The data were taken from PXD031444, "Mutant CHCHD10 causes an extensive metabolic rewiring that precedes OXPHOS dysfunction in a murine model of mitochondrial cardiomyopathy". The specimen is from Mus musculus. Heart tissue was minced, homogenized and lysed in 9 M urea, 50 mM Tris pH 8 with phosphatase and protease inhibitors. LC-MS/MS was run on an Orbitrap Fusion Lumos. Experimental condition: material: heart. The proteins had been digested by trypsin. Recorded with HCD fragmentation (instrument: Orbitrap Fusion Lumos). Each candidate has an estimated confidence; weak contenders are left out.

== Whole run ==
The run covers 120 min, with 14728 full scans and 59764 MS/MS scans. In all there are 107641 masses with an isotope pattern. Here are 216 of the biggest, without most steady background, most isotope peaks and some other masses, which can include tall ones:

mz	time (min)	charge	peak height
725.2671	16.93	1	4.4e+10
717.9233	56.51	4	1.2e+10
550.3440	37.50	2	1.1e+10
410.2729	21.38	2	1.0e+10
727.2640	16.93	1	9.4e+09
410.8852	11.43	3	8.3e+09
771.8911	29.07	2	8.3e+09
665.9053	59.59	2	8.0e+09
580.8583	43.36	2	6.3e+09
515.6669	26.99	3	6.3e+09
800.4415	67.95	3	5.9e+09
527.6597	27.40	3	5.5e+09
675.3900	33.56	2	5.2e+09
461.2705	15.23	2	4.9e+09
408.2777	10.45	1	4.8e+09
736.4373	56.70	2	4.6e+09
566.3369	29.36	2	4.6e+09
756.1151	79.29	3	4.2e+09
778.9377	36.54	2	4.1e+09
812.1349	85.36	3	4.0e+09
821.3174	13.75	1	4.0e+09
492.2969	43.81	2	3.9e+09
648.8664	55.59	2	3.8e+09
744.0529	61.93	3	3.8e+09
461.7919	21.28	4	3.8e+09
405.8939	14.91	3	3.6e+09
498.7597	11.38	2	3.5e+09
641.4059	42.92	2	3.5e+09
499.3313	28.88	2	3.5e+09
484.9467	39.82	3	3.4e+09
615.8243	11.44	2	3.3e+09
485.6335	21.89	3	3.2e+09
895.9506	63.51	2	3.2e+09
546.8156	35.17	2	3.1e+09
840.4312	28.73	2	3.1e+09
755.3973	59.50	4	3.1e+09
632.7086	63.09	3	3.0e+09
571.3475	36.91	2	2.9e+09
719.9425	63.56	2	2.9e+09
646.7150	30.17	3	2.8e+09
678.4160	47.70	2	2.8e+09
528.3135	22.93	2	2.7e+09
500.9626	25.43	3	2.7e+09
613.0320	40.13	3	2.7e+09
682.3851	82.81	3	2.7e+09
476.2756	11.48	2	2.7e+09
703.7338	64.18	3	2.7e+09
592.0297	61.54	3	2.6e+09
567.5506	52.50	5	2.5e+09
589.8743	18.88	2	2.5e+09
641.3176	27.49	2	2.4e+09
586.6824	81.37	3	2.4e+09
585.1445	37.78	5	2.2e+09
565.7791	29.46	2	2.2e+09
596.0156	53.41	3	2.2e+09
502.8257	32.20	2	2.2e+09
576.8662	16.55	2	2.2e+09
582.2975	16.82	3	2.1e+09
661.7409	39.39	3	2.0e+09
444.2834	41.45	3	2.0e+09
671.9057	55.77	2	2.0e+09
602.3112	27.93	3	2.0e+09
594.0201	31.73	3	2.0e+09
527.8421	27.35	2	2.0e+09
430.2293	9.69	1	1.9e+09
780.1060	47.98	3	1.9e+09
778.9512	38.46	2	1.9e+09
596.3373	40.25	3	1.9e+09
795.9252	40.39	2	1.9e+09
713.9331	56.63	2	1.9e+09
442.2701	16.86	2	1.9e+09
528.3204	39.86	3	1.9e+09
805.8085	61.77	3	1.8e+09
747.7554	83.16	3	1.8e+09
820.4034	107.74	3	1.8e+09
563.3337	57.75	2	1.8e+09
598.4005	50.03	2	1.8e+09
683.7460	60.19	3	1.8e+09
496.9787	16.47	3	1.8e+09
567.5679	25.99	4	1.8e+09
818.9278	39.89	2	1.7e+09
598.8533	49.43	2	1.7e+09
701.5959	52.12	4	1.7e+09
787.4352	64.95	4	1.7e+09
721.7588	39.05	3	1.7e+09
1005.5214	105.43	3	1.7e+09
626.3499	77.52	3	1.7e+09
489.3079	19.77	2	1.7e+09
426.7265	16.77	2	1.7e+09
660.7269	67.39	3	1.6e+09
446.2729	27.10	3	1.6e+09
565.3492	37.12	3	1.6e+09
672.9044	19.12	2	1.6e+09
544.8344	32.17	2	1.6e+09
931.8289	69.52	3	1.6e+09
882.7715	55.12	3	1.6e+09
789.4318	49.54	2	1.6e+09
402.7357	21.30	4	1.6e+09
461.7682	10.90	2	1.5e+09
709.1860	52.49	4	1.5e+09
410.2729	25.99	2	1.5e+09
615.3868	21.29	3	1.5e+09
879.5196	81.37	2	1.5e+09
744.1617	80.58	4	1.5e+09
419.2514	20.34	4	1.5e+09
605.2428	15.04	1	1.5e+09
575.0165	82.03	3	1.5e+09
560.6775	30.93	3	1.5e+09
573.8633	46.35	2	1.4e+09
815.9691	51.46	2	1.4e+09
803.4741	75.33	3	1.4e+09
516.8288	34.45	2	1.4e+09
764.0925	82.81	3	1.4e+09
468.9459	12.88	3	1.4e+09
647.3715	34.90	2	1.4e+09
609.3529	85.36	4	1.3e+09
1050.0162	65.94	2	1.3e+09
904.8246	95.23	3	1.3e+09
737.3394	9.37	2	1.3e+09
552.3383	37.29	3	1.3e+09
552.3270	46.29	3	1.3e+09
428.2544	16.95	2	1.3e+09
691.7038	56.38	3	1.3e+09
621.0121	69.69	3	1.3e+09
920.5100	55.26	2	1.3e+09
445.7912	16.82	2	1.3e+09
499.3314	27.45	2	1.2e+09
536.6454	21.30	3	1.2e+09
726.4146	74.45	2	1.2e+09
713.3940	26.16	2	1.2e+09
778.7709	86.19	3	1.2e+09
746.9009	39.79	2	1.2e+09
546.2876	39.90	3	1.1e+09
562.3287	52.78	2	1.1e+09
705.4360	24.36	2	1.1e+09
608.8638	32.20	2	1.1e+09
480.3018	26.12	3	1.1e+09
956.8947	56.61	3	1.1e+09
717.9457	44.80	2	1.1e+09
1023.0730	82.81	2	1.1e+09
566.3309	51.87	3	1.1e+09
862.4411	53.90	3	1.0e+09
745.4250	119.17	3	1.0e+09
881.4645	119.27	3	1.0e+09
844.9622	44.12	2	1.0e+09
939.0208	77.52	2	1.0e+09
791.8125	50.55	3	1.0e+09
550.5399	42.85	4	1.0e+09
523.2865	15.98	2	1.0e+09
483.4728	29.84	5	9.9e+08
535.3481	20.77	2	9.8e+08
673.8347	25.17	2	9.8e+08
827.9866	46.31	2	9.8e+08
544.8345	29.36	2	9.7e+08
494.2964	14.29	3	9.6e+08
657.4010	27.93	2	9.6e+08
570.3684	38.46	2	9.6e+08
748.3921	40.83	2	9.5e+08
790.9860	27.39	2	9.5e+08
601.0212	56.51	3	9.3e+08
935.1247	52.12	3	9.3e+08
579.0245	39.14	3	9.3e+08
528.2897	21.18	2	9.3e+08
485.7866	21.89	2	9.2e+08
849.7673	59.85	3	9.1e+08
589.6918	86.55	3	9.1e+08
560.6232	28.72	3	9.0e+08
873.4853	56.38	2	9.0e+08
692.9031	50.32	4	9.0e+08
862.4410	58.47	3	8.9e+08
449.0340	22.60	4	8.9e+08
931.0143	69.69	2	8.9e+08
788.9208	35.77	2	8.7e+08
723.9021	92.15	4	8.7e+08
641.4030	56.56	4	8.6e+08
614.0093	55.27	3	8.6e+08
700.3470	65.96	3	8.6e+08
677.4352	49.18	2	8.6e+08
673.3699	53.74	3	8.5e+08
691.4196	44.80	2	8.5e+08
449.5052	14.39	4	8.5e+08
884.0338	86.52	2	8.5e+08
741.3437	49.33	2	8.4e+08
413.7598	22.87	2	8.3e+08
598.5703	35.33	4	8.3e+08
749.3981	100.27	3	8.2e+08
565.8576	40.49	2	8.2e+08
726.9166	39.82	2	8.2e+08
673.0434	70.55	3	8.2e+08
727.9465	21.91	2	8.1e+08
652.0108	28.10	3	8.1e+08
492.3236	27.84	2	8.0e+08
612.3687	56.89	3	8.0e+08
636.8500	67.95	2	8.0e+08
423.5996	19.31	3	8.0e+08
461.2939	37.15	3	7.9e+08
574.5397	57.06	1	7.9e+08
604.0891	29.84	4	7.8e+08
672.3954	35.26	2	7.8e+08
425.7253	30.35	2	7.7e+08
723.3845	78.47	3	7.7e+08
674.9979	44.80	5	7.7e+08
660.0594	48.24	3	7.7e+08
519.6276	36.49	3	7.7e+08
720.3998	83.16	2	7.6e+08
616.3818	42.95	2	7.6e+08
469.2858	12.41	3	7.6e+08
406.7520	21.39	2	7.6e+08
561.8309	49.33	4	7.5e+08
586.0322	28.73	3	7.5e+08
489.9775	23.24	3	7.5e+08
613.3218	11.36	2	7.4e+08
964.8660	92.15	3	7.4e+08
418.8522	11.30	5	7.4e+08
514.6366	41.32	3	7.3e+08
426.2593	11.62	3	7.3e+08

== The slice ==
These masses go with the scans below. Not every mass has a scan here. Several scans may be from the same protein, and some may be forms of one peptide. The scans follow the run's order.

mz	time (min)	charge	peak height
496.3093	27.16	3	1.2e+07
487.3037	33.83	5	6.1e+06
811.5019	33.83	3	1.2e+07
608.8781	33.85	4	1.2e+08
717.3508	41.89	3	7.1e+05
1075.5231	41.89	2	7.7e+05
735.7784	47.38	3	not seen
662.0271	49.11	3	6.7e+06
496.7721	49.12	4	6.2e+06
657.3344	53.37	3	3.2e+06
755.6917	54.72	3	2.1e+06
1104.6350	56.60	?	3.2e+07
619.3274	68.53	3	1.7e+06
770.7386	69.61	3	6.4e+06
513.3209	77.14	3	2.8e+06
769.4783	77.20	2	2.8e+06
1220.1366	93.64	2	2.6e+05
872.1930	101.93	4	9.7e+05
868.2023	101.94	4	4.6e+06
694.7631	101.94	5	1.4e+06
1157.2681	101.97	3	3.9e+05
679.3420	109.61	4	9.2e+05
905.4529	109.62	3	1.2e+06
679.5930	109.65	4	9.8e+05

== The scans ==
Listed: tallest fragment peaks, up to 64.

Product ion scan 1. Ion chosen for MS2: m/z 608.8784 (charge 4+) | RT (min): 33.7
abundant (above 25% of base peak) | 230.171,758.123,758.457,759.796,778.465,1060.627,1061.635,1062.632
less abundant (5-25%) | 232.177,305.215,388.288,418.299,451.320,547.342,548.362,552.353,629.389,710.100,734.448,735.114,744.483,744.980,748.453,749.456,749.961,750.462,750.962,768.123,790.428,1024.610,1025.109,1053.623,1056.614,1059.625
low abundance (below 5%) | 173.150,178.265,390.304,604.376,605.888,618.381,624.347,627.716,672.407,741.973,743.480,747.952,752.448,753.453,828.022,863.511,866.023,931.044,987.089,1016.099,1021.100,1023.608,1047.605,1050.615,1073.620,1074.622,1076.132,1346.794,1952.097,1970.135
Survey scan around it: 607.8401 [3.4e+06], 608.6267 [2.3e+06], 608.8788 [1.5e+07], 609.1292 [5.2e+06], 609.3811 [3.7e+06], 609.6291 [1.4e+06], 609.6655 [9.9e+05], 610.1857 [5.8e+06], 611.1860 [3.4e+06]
Candidates:
1. (tmtpro)-LEAGDK(tmtpro)K(tmtpro)PETK(tmtpro), 99%
From: NADH dehydrogenase [ubiquinone] iron-sulfur protein 3, mitochondrial (Ndufs3, Q9DCT2)
Ion assignments:
- 451.32: y1
- 778.47: y4
- 605.89: y5^2+
- 548.36: y6^3+
- 629.39: y9^3+
- 672.41: y10^3+
- 418.30: b1
- 547.34: b2
- 618.38: b3
- 790.43: b5
- 828.02: b7^2+
- 552.35: b7^3+
- 627.72: b9^3+
- 390.30: a1
- 604.38: precursor-H2O^4+
- 305.22: cleaved tag

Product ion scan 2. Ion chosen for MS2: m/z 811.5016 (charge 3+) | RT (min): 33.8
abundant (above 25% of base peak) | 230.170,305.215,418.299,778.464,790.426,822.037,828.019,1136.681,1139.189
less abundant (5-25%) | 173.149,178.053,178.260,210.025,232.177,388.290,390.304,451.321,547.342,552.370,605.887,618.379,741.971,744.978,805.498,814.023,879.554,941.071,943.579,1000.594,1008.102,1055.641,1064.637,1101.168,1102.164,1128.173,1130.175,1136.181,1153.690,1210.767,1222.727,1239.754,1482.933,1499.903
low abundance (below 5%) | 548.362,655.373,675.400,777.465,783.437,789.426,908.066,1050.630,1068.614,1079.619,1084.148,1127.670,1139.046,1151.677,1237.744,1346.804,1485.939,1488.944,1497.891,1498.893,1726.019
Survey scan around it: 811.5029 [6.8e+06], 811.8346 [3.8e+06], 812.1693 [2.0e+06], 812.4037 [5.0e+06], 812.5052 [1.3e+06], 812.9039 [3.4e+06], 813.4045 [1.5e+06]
Same neutral mass as scan 1, in a different charge state and at about the same time. The peaks in common include that scan's b1, b2, b3, b5, b7^2+, y1, y4 and y5^2+.
Candidates:
1. (tmtpro)-LEAGDK(tmtpro)K(tmtpro)PETK(tmtpro), 99%
From: NADH dehydrogenase [ubiquinone] iron-sulfur protein 3, mitochondrial (Ndufs3, Q9DCT2)
Ion assignments:
- 451.32: y1
- 552.37: y2
- 778.46: y4
- 1210.77: y5
- 605.89: y5^2+
- 822.04: y6^2+
- 879.55: y7^2+
- 908.07: y8^2+
- 943.58: y9^2+
- 1008.10: y10^2+
- 418.30: b1
- 547.34: b2
- 618.38: b3
- 675.40: b4
- 790.43: b5
- 1222.73: b6
- 828.02: b7^2+
- 941.07: b9^2+
- 390.30: a1
- 805.50: precursor-H2O^3+
- 305.22: cleaved tag

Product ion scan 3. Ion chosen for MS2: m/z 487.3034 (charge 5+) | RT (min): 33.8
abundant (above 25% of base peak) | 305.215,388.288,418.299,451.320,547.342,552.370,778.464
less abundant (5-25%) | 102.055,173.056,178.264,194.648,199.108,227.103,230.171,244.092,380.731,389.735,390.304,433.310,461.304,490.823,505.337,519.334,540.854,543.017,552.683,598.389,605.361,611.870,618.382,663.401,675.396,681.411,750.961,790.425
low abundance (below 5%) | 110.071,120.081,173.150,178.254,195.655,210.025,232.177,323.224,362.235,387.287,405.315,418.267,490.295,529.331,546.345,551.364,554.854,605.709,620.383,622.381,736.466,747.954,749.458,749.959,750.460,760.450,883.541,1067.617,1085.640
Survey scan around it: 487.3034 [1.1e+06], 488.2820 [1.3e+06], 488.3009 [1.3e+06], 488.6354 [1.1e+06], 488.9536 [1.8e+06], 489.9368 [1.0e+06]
Same neutral mass as scan 2, in a different charge state and at about the same time. The peaks in common include scan 2's b1, b2, b3, b4, b5, y1, y2 and y4.
Candidates:
1. (tmtpro)-LEAGDK(tmtpro)K(tmtpro)PETK(tmtpro), 99%
From: NADH dehydrogenase [ubiquinone] iron-sulfur protein 3, mitochondrial (Ndufs3, Q9DCT2)
Ion assignments:
- 451.32: y1
- 552.37: y2
- 681.41: y3
- 778.46: y4
- 389.74: y4^2+
- 605.71: y8^3+
- 418.30: b1
- 547.34: b2
- 618.38: b3
- 675.40: b4
- 790.43: b5
- 611.87: b6^2+
- 433.31: y1-H2O
- 663.40: y3-H2O
- 760.45: y4-H2O
- 380.73: y4-H2O^2+
- 529.33: b2-H2O
- 390.30: a1
- 173.06: int GD
- 199.11: int PE-CO
- 227.10: int PE
- 244.09: int AGD
- 605.36: int GDK(tmtpro)
- 102.06: imm E
- 305.22: cleaved tag

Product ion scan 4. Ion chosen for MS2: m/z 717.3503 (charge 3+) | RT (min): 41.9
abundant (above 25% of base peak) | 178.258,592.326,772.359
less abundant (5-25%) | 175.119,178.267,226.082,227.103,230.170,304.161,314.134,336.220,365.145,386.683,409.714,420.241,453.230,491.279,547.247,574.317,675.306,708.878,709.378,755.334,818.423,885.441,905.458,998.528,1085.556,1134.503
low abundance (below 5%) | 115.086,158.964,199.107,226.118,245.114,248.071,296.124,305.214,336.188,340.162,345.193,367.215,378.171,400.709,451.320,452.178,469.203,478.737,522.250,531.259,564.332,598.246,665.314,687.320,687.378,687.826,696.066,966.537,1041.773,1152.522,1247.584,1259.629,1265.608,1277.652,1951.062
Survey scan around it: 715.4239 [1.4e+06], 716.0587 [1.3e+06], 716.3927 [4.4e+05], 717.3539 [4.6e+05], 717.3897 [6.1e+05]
Candidates:
1. (tmtpro)-DATPESC(cam)SLLPQNEER, 99%
From: Nuclear autoantigen Sp-100 (Sp100, O35892)
Ion assignments:
- 175.12: y1
- 304.16: y2
- 547.25: y4
- 675.31: y5
- 772.36: y6
- 386.68: y6^2+
- 885.44: y7
- 998.53: y8
- 1085.56: y9
- 420.24: b1
- 491.28: b2
- 592.33: b3
- 818.42: b5
- 905.46: b6
- 1152.52: b8
- 1265.61: b9
- 755.33: y6-NH3
- 378.17: y6-NH3^2+
- 574.32: b3-H2O
- 1134.50: b8-H2O
- 1247.58: b9-H2O
- 564.33: a3
- 199.11: int TP
- 226.12: int PQ
- 227.10: int PE
- 248.07: int SC(cam)
- 296.12: int PES-H2O
- 314.13: int PES
- 340.16: int PQN
- 469.20: int PQNE
- 598.25: int PQNEE
- 305.21: cleaved tag

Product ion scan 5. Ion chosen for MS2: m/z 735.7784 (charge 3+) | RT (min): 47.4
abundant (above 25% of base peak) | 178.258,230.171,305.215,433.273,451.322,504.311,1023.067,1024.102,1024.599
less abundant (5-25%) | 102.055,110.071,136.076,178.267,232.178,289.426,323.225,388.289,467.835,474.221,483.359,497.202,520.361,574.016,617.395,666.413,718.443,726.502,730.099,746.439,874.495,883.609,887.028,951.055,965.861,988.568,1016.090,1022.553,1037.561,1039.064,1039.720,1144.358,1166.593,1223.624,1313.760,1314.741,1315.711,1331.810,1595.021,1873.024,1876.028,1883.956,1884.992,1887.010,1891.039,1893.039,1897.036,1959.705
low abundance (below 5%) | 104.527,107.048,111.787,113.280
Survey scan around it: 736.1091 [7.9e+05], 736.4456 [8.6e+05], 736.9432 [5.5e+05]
Candidates:
1. (tmtpro)-QALEQYEGVK(tmtpro)K(tmtpro), 99%
From: Switch-associated protein 70 (Swap70, Q6A028)
Ion assignments:
- 451.32: y1
- 1039.72: y4
- 520.36: y4^2+
- 1331.81: y6
- 666.41: y6^2+
- 887.03: y10^2+
- 433.27: b1
- 504.31: b2
- 617.40: b3
- 746.44: b4
- 874.50: b5
- 1037.56: b6
- 1166.59: b7
- 1223.62: b8
- 718.44: a4
- 730.10: precursor-NH3^3+
- 102.06: imm E
- 136.08: imm Y
- 305.22: cleaved tag

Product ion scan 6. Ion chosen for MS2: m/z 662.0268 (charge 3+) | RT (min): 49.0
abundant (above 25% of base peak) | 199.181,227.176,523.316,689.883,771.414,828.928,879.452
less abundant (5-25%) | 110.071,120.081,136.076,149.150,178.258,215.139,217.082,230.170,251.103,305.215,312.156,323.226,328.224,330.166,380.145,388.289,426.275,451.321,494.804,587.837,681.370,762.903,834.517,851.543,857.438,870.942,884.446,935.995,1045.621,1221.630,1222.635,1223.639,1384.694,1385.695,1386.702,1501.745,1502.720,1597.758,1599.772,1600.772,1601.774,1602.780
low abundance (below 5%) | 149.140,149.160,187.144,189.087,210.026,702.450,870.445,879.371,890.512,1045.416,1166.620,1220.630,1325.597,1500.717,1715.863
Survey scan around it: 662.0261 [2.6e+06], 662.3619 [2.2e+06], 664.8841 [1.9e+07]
Candidates:
1. ILTDYGFEGHPFRK(tmtpro), 99%
From: NADH dehydrogenase [ubiquinone] iron-sulfur protein 3, mitochondrial (Ndufs3, Q9DCT2)
Ion assignments:
- 451.32: y1
- 851.54: y4
- 426.28: y4^2+
- 494.80: y5^2+
- 1045.62: y6
- 523.32: y6^2+
- 587.84: y7^2+
- 689.88: y9^2+
- 771.41: y10^2+
- 828.93: y11^2+
- 879.45: y12^2+
- 936.00: y13^2+
- 227.18: b2
- 328.22: b3
- 834.52: y4-NH3
- 681.37: y9-NH3^2+
- 762.90: y10-NH3^2+
- 870.45: y12-H2O^2+
- 870.94: y12-NH3^2+
- 199.18: a2
- 187.14: int LT-CO
- 189.09: int TD-CO
- 215.14: int LT
- 217.08: int TD
- 312.16: int LTD-H2O
- 330.17: int LTD
- 380.15: int TDY
- 110.07: imm H
- 120.08: imm F
- 136.08: imm Y
- 305.22: cleaved tag

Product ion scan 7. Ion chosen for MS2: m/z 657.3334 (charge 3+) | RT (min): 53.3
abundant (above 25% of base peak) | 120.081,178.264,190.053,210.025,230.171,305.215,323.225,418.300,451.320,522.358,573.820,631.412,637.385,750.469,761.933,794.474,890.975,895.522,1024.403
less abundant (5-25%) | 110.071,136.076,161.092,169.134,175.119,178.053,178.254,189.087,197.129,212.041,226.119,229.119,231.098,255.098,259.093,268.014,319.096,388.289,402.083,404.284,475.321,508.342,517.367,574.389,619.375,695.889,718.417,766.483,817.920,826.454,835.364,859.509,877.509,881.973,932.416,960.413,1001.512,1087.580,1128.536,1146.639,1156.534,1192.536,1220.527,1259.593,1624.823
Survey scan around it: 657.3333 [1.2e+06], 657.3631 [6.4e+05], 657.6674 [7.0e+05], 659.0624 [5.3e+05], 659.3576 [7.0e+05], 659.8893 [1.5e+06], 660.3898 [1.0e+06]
Candidates:
1. (ac)-M(ox)EESGFREPVLDAK(tmtpro), 99%
From: COMM domain-containing protein 6 (Commd6, Q3V4B5)
Ion assignments:
- 451.32: y1
- 522.36: y2
- 637.39: y3
- 750.47: y4
- 718.42: y10^2+
- 761.93: y11^2+
- 826.45: y12^2+
- 890.98: y13^2+
- 190.05: b1
- 319.10: b2
- 1024.40: b8
- 1220.53: b10
- 619.38: y3-H2O
- 881.97: y13-H2O^2+
- 255.10: b2-CH4SO
- 960.41: b8-CH4SO
- 1156.53: b10-CH4SO
- 1192.54: a10
- 169.13: int PV-CO
- 197.13: int PV
- 229.12: int LD
- 231.10: int EE-CO
- 259.09: int EE
- 120.08: imm F
- 305.22: cleaved tag

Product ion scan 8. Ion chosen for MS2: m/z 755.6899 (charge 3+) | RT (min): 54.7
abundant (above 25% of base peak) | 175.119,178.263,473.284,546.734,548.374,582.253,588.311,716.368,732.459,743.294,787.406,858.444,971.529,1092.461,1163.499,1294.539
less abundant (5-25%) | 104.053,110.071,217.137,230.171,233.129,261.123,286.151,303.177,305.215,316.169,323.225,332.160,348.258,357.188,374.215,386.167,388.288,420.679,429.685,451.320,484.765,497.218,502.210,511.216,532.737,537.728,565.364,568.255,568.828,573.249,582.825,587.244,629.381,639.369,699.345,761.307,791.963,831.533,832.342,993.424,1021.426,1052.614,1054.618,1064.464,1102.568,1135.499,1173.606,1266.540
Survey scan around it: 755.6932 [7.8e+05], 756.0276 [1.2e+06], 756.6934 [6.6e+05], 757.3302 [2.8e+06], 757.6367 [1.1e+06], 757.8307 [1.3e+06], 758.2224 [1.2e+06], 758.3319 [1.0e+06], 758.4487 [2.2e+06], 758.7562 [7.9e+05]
Candidates:
1. (tmtpro)-DESSPYAAMLAAQDVAQR and a potassium ion in place of a proton (+37.956 Da), position not fixed by the fragments, 90%
From: Small ribosomal subunit protein uS11 (Rps14, P62264)
Ion assignments:
- 175.12: y1
- 303.18: y2
- 374.22: y3
- 473.28: y4
- 588.31: y5
- 716.37: y6
- 787.41: y7
- 858.44: y8
- 971.53: y9
- 1102.57: y10
- 1173.61: y11
- 587.24: b2
- 761.31: b4
- 1021.43: b6
- 1092.46: b7
- 1163.50: b8
- 1294.54: b9
- 286.15: y2-NH3
- 357.19: y3-NH3
- 699.35: y6-NH3
- 743.29: b4-H2O
- 993.42: a6
- 1064.46: a7
- 1135.50: a8
- 1266.54: a9
- 233.13: int PY-CO
- 261.12: int PY
- 316.17: int AML
- 332.16: int PYA
- 386.17: int AAQD
- 104.05: imm M
- 305.22: cleaved tag

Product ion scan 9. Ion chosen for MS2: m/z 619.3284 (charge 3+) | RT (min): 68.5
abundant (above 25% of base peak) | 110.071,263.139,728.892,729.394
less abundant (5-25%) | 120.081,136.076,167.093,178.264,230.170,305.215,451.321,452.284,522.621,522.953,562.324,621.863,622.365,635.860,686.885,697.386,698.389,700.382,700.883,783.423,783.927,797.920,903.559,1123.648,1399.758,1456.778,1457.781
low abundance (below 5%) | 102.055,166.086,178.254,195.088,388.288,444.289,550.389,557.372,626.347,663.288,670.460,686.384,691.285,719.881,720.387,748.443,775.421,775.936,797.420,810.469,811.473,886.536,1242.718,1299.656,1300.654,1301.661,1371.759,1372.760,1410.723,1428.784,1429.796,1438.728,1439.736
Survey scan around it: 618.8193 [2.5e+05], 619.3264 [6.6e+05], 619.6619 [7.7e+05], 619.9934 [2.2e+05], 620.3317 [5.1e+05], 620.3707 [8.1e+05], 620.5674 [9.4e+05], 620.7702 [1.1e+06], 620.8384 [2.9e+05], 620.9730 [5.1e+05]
Candidates:
1. (tmtpro)-RILTDYGFEGHPF, 99%
From: NADH dehydrogenase [ubiquinone] iron-sulfur protein 3, mitochondrial (Ndufs3, Q9DCT2)
Ion assignments:
- 166.09: y1
- 263.14: y2
- 903.56: b5
- 452.28: b5^2+
- 1123.65: b7
- 562.32: b7^2+
- 635.86: b8^2+
- 1399.76: b9
- 700.38: b9^2+
- 1456.78: b10
- 728.89: b10^2+
- 797.42: b11^2+
- 557.37: b2-NH3
- 670.46: b3-NH3
- 886.54: b5-NH3
- 719.88: b10-H2O^2+
- 1371.76: a9
- 1428.78: a10
- 167.09: int GH-CO
- 195.09: int GH
- 102.06: imm E
- 110.07: imm H
- 120.08: imm F
- 136.08: imm Y
- 305.22: cleaved tag
- 700.88: b9^2+ isotope
- 720.39: b10-H2O^2+ isotope
- 729.39: b10^2+ isotope
- 1372.76: a9 isotope
- 1429.80: a10 isotope
- 1457.78: b10 isotope

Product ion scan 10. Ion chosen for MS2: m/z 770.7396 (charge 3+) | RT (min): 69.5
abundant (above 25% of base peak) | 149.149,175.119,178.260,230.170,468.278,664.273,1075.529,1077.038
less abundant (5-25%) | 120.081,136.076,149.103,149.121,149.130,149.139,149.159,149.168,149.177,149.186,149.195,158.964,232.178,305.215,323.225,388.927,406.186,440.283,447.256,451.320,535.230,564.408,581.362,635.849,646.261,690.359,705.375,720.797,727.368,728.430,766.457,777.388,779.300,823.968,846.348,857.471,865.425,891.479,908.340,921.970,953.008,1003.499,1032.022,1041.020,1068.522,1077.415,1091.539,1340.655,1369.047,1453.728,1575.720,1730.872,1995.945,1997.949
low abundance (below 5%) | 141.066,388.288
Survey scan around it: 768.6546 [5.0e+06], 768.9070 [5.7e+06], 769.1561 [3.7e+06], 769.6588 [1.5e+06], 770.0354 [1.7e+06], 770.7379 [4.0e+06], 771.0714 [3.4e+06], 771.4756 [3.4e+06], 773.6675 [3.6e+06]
Candidates:
1. (tmtpro)-YLFELK(tmtpro)EDEEAC(cam)R, 99%
From: NAD(P)H pyrophosphatase NUDT13, mitochondrial (Nudt13, Q8JZU0)
Ion assignments:
- 175.12: y1
- 406.19: y3
- 535.23: y4
- 664.27: y5
- 779.30: y6
- 908.34: y7
- 1340.66: y8
- 1453.73: y9
- 727.37: y9^2+
- 865.43: y11^2+
- 921.97: y12^2+
- 468.28: b1
- 581.36: b2
- 728.43: b3
- 857.47: b4
- 766.46: b7^2+
- 823.97: b8^2+
- 953.01: b10^2+
- 646.26: y5-H2O
- 440.28: a1
- 120.08: imm F
- 136.08: imm Y
- 305.22: cleaved tag

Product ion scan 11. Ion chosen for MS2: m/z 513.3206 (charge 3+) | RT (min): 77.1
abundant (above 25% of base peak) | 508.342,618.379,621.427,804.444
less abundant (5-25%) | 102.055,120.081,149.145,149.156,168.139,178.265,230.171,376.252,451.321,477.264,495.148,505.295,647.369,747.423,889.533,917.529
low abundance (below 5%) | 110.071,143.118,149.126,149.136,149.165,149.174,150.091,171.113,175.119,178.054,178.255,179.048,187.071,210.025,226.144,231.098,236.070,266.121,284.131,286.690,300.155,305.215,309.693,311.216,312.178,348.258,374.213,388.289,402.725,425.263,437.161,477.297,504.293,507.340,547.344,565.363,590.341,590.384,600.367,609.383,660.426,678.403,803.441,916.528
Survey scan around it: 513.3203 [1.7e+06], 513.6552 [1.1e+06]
Candidates:
1. (tmtpro)-AELEGLLGK(tmtpro), 99%
From: NAD(P)H pyrophosphatase NUDT13, mitochondrial (Nudt13, Q8JZU0)
Ion assignments:
- 451.32: y1
- 508.34: y2
- 621.43: y3
- 311.22: y3^2+
- 376.25: b1
- 505.30: b2
- 618.38: b3
- 747.42: b4
- 804.44: b5
- 917.53: b6
- 600.37: b3-H2O
- 348.26: a1
- 477.30: a2
- 590.38: a3
- 889.53: a6
- 143.12: int GL-CO
- 171.11: int GL
- 187.07: int EG
- 300.16: int LEG
- 102.06: imm E
- 305.22: cleaved tag

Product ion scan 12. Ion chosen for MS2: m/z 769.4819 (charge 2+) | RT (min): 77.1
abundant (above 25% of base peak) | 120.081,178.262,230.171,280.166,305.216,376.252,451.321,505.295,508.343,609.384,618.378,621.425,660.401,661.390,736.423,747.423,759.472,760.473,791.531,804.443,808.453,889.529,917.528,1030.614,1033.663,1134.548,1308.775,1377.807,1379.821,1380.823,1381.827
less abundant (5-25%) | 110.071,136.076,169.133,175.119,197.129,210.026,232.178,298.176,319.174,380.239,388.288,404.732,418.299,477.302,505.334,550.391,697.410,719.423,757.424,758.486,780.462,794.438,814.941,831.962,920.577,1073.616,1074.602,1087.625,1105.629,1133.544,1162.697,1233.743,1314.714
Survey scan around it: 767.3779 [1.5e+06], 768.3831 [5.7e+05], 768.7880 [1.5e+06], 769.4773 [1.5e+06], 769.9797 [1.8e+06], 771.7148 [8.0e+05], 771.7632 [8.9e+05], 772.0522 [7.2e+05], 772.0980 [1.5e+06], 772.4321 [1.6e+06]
The same neutral mass as scan 11, at another charge and at about the same time. Recurring here: that scan's b2, b3, b4, b5, b6, y1, y2 and y3.
Candidates:
1. (tmtpro)-AELEGLLGK(tmtpro), 90%
From: NAD(P)H pyrophosphatase NUDT13, mitochondrial (Nudt13, Q8JZU0)
Ion assignments:
- 451.32: y1
- 508.34: y2
- 621.43: y3
- 791.53: y5
- 920.58: y6
- 1033.66: y7
- 1162.70: y8
- 376.25: b1
- 505.30: b2
- 618.38: b3
- 747.42: b4
- 804.44: b5
- 917.53: b6
- 1030.61: b7
- 1087.63: b8
- 477.30: a2
- 719.42: a4
- 889.53: a6
- 760.47: precursor-H2O^2+
- 305.22: cleaved tag

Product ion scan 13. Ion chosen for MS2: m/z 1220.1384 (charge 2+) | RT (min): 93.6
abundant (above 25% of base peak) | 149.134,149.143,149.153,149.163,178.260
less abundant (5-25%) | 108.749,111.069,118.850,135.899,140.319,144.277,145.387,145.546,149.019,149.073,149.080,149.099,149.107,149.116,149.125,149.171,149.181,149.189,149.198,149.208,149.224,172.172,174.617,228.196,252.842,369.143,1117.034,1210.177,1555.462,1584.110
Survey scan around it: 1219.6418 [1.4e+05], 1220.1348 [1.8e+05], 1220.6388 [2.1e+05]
Candidates: none found

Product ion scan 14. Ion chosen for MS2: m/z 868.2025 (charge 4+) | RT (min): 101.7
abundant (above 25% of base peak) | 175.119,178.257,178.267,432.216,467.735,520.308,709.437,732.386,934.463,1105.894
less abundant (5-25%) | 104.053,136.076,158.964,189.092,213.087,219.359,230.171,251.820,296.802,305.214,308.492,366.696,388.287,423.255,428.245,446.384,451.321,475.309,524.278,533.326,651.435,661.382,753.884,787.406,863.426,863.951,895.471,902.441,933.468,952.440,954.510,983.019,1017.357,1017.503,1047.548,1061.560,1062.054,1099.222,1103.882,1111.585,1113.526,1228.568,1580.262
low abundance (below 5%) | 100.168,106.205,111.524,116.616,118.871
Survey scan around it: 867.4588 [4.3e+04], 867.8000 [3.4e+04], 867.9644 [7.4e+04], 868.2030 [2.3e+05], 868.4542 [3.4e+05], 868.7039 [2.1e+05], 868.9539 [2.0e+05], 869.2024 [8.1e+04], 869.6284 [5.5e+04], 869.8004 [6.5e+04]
Candidates:
1. (tmtpro)-SQPDMAIMAVNTFVK(tmtpro)DC(cam)EDPNPLIR, 90%
From: AP-1 complex subunit beta-1 (Ap1b1, O35643)
Ion assignments:
- 175.12: y1
- 709.44: y6
- 1228.57: y10
- 1061.56: y15^2+
- 520.31: b2
- 732.39: b4
- 863.43: b5
- 934.46: b6
- 1047.55: b7
- 863.95: precursor-NH3^4+
- 104.05: imm M
- 305.21: cleaved tag
- 1062.05: y15^2+ isotope

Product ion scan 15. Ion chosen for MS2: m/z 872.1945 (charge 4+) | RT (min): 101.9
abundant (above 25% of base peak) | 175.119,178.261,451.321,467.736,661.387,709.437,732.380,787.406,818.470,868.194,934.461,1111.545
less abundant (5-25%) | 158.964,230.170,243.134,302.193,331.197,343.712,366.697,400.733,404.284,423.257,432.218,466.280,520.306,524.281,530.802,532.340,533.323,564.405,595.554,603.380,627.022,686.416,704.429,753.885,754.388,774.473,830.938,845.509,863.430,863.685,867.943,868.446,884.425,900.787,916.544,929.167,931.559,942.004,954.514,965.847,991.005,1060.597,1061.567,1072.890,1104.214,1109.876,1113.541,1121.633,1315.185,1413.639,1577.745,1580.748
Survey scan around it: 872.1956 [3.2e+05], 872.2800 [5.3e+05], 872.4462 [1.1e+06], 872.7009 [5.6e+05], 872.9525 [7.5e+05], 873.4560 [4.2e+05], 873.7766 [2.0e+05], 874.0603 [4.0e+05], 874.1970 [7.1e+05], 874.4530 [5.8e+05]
Compared with scan 14, the neutral mass is about 15.97 Da heavier. Recurring here: that scan's b2, b4, b5, b6, y1, y6 and y15^2+.
Candidates:
1. (tmtpro)-SQPDMAIM(ox)AVNTFVK(tmtpro)DC(cam)EDPNPLIR, 90%
From: AP-1 complex subunit beta-1 (Ap1b1, O35643)
Ion assignments:
- 175.12: y1
- 709.44: y6
- 1113.54: y9
- 830.94: y11^2+
- 1061.57: y15^2+
- 520.31: b2
- 732.38: b4
- 863.43: b5
- 934.46: b6
- 867.94: precursor-NH3^4+
- 868.19: precursor-NH3^4+ isotope
- 868.45: precursor-NH3^4+ 2nd isotope

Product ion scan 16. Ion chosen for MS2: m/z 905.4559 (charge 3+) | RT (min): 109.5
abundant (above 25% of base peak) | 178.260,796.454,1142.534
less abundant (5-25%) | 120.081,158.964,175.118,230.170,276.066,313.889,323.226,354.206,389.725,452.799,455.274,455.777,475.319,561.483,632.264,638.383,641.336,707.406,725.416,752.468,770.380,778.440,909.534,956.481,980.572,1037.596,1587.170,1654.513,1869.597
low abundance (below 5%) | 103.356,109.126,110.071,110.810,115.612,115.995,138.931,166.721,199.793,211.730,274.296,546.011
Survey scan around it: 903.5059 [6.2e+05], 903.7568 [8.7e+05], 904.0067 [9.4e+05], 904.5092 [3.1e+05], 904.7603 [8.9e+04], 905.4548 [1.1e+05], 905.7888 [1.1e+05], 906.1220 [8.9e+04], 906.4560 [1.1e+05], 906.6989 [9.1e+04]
Candidates:
1. (tmtpro)-GLYSALAGFC(cam)DIGESVEETVHR, 99%
From: NAD(P)H pyrophosphatase NUDT13, mitochondrial (Nudt13, Q8JZU0)
Ion assignments:
- 175.12: y1
- 641.34: y5
- 770.38: y6
- 956.48: y8
- 1142.53: y10
- 475.32: b2
- 638.38: b3
- 725.42: b4
- 796.45: b5
- 909.53: b6
- 980.57: b7
- 1037.60: b8
- 707.41: b4-H2O
- 778.44: b5-H2O
- 276.07: int C(cam)D
- 110.07: imm H
- 120.08: imm F

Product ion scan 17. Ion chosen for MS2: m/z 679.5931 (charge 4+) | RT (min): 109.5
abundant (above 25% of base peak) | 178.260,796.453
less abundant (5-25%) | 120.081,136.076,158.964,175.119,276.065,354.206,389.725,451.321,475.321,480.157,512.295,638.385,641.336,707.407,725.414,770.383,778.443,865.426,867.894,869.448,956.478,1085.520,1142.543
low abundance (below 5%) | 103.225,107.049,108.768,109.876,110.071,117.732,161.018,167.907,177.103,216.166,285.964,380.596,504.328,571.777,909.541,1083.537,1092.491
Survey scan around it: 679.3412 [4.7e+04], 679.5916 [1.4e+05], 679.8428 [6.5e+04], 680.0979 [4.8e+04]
Candidates:
1. (tmtpro)-GLYSALAGFC(cam)DIGESVEETVHR with an M+1 precursor, 99%
From: NAD(P)H pyrophosphatase NUDT13, mitochondrial (Nudt13, Q8JZU0)
Ion assignments:
- 175.12: y1
- 512.30: y4
- 641.34: y5
- 770.38: y6
- 869.45: y7
- 956.48: y8
- 1085.52: y9
- 1142.54: y10
- 571.78: y10^2+
- 867.89: y15^2+
- 475.32: b2
- 638.39: b3
- 725.41: b4
- 796.45: b5
- 909.54: b6
- 707.41: b4-H2O
- 778.44: b5-H2O
- 276.07: int C(cam)D
- 480.16: int GFC(cam)D
- 110.07: imm H
- 120.08: imm F
- 136.08: imm Y

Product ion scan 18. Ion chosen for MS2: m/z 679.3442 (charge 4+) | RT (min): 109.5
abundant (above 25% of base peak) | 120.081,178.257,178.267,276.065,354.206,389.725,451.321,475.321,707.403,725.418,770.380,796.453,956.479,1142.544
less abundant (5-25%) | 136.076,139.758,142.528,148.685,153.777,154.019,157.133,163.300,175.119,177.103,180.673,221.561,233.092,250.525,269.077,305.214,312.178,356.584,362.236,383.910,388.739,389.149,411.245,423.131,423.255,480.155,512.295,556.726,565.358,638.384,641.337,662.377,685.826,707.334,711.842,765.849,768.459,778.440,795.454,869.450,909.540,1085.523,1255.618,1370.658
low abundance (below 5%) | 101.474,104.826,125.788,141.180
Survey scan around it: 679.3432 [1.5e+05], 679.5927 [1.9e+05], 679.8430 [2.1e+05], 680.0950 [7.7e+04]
The same neutral mass as scan 16, in a different charge state and at about the same time. Shared peaks include that scan's b4, b5, b6, y1, y5, y6, y8 and y10.
Candidates:
1. (tmtpro)-GLYSALAGFC(cam)DIGESVEETVHR, 99%
From: NAD(P)H pyrophosphatase NUDT13, mitochondrial (Nudt13, Q8JZU0)
Ion assignments:
- 175.12: y1
- 312.18: y2
- 411.25: y3
- 512.30: y4
- 641.34: y5
- 770.38: y6
- 869.45: y7
- 956.48: y8
- 1085.52: y9
- 1142.54: y10
- 1255.62: y11
- 1370.66: y12
- 685.83: y12^2+
- 765.85: y13^2+
- 362.24: b1
- 475.32: b2
- 638.38: b3
- 725.42: b4
- 796.45: b5
- 909.54: b6
- 707.40: b4-H2O
- 778.44: b5-H2O
- 768.46: a5
- 276.07: int C(cam)D
- 389.15: int C(cam)DI
- 423.13: int FC(cam)D
- 480.16: int GFC(cam)D
- 120.08: imm F
- 136.08: imm Y
- 305.21: cleaved tag

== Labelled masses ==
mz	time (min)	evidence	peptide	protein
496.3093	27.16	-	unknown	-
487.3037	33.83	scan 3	(tmtpro)-LEAGDK(tmtpro)K(tmtpro)PETK(tmtpro)	Ndufs3
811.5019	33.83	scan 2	(tmtpro)-LEAGDK(tmtpro)K(tmtpro)PETK(tmtpro)	Ndufs3
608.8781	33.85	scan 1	(tmtpro)-LEAGDK(tmtpro)K(tmtpro)PETK(tmtpro)	Ndufs3
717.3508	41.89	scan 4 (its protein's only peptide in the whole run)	(tmtpro)-DATPESC(cam)SLLPQNEER	Sp100 (rests on one peptide)
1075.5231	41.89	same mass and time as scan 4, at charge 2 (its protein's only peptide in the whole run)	(tmtpro)-DATPESC(cam)SLLPQNEER	Sp100 (rests on one peptide)
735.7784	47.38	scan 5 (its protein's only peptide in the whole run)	(tmtpro)-QALEQYEGVK(tmtpro)K(tmtpro)	Swap70 (rests on one peptide)
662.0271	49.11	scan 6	ILTDYGFEGHPFRK(tmtpro)	Ndufs3
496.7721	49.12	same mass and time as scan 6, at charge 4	ILTDYGFEGHPFRK(tmtpro)	Ndufs3
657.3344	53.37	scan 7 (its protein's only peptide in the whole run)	(ac)-M(ox)EESGFREPVLDAK(tmtpro)	Commd6 (rests on one peptide)
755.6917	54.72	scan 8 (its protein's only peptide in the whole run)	(tmtpro)-DESSPYAAMLAAQDVAQR plus a potassium ion in place of a proton (+37.956 Da), site not determined	Rps14 (rests on one peptide)
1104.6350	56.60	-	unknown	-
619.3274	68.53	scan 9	(tmtpro)-RILTDYGFEGHPF	Ndufs3
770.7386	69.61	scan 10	(tmtpro)-YLFELK(tmtpro)EDEEAC(cam)R	Nudt13
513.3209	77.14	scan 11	(tmtpro)-AELEGLLGK(tmtpro)	Nudt13
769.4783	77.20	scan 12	(tmtpro)-AELEGLLGK(tmtpro)	Nudt13
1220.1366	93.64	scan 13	unknown	-
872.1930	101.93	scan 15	(tmtpro)-SQPDMAIM(ox)AVNTFVK(tmtpro)DC(cam)EDPNPLIR	Ap1b1
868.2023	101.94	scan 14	(tmtpro)-SQPDMAIMAVNTFVK(tmtpro)DC(cam)EDPNPLIR	Ap1b1
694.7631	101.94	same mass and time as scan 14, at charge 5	(tmtpro)-SQPDMAIMAVNTFVK(tmtpro)DC(cam)EDPNPLIR	Ap1b1
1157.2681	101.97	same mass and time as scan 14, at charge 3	(tmtpro)-SQPDMAIMAVNTFVK(tmtpro)DC(cam)EDPNPLIR	Ap1b1
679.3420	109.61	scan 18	(tmtpro)-GLYSALAGFC(cam)DIGESVEETVHR	Nudt13
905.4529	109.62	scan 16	(tmtpro)-GLYSALAGFC(cam)DIGESVEETVHR	Nudt13
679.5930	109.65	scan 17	(tmtpro)-GLYSALAGFC(cam)DIGESVEETVHR with an M+1 precursor	Nudt13

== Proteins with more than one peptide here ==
- Scans 1, 2, 3, 6 and 9: 3 peptides of NADH dehydrogenase [ubiquinone] iron-sulfur protein 3, mitochondrial (Ndufs3, Q9DCT2). These scans cover residues 185-199 and 253-263 of its 263 residues.
- Scans 10, 11, 12, 16, 17 and 18: 3 peptides of NAD(P)H pyrophosphatase NUDT13, mitochondrial (Nudt13, Q8JZU0). These scans cover residues 29-41, 74-82 and 223-244 of its 352 residues.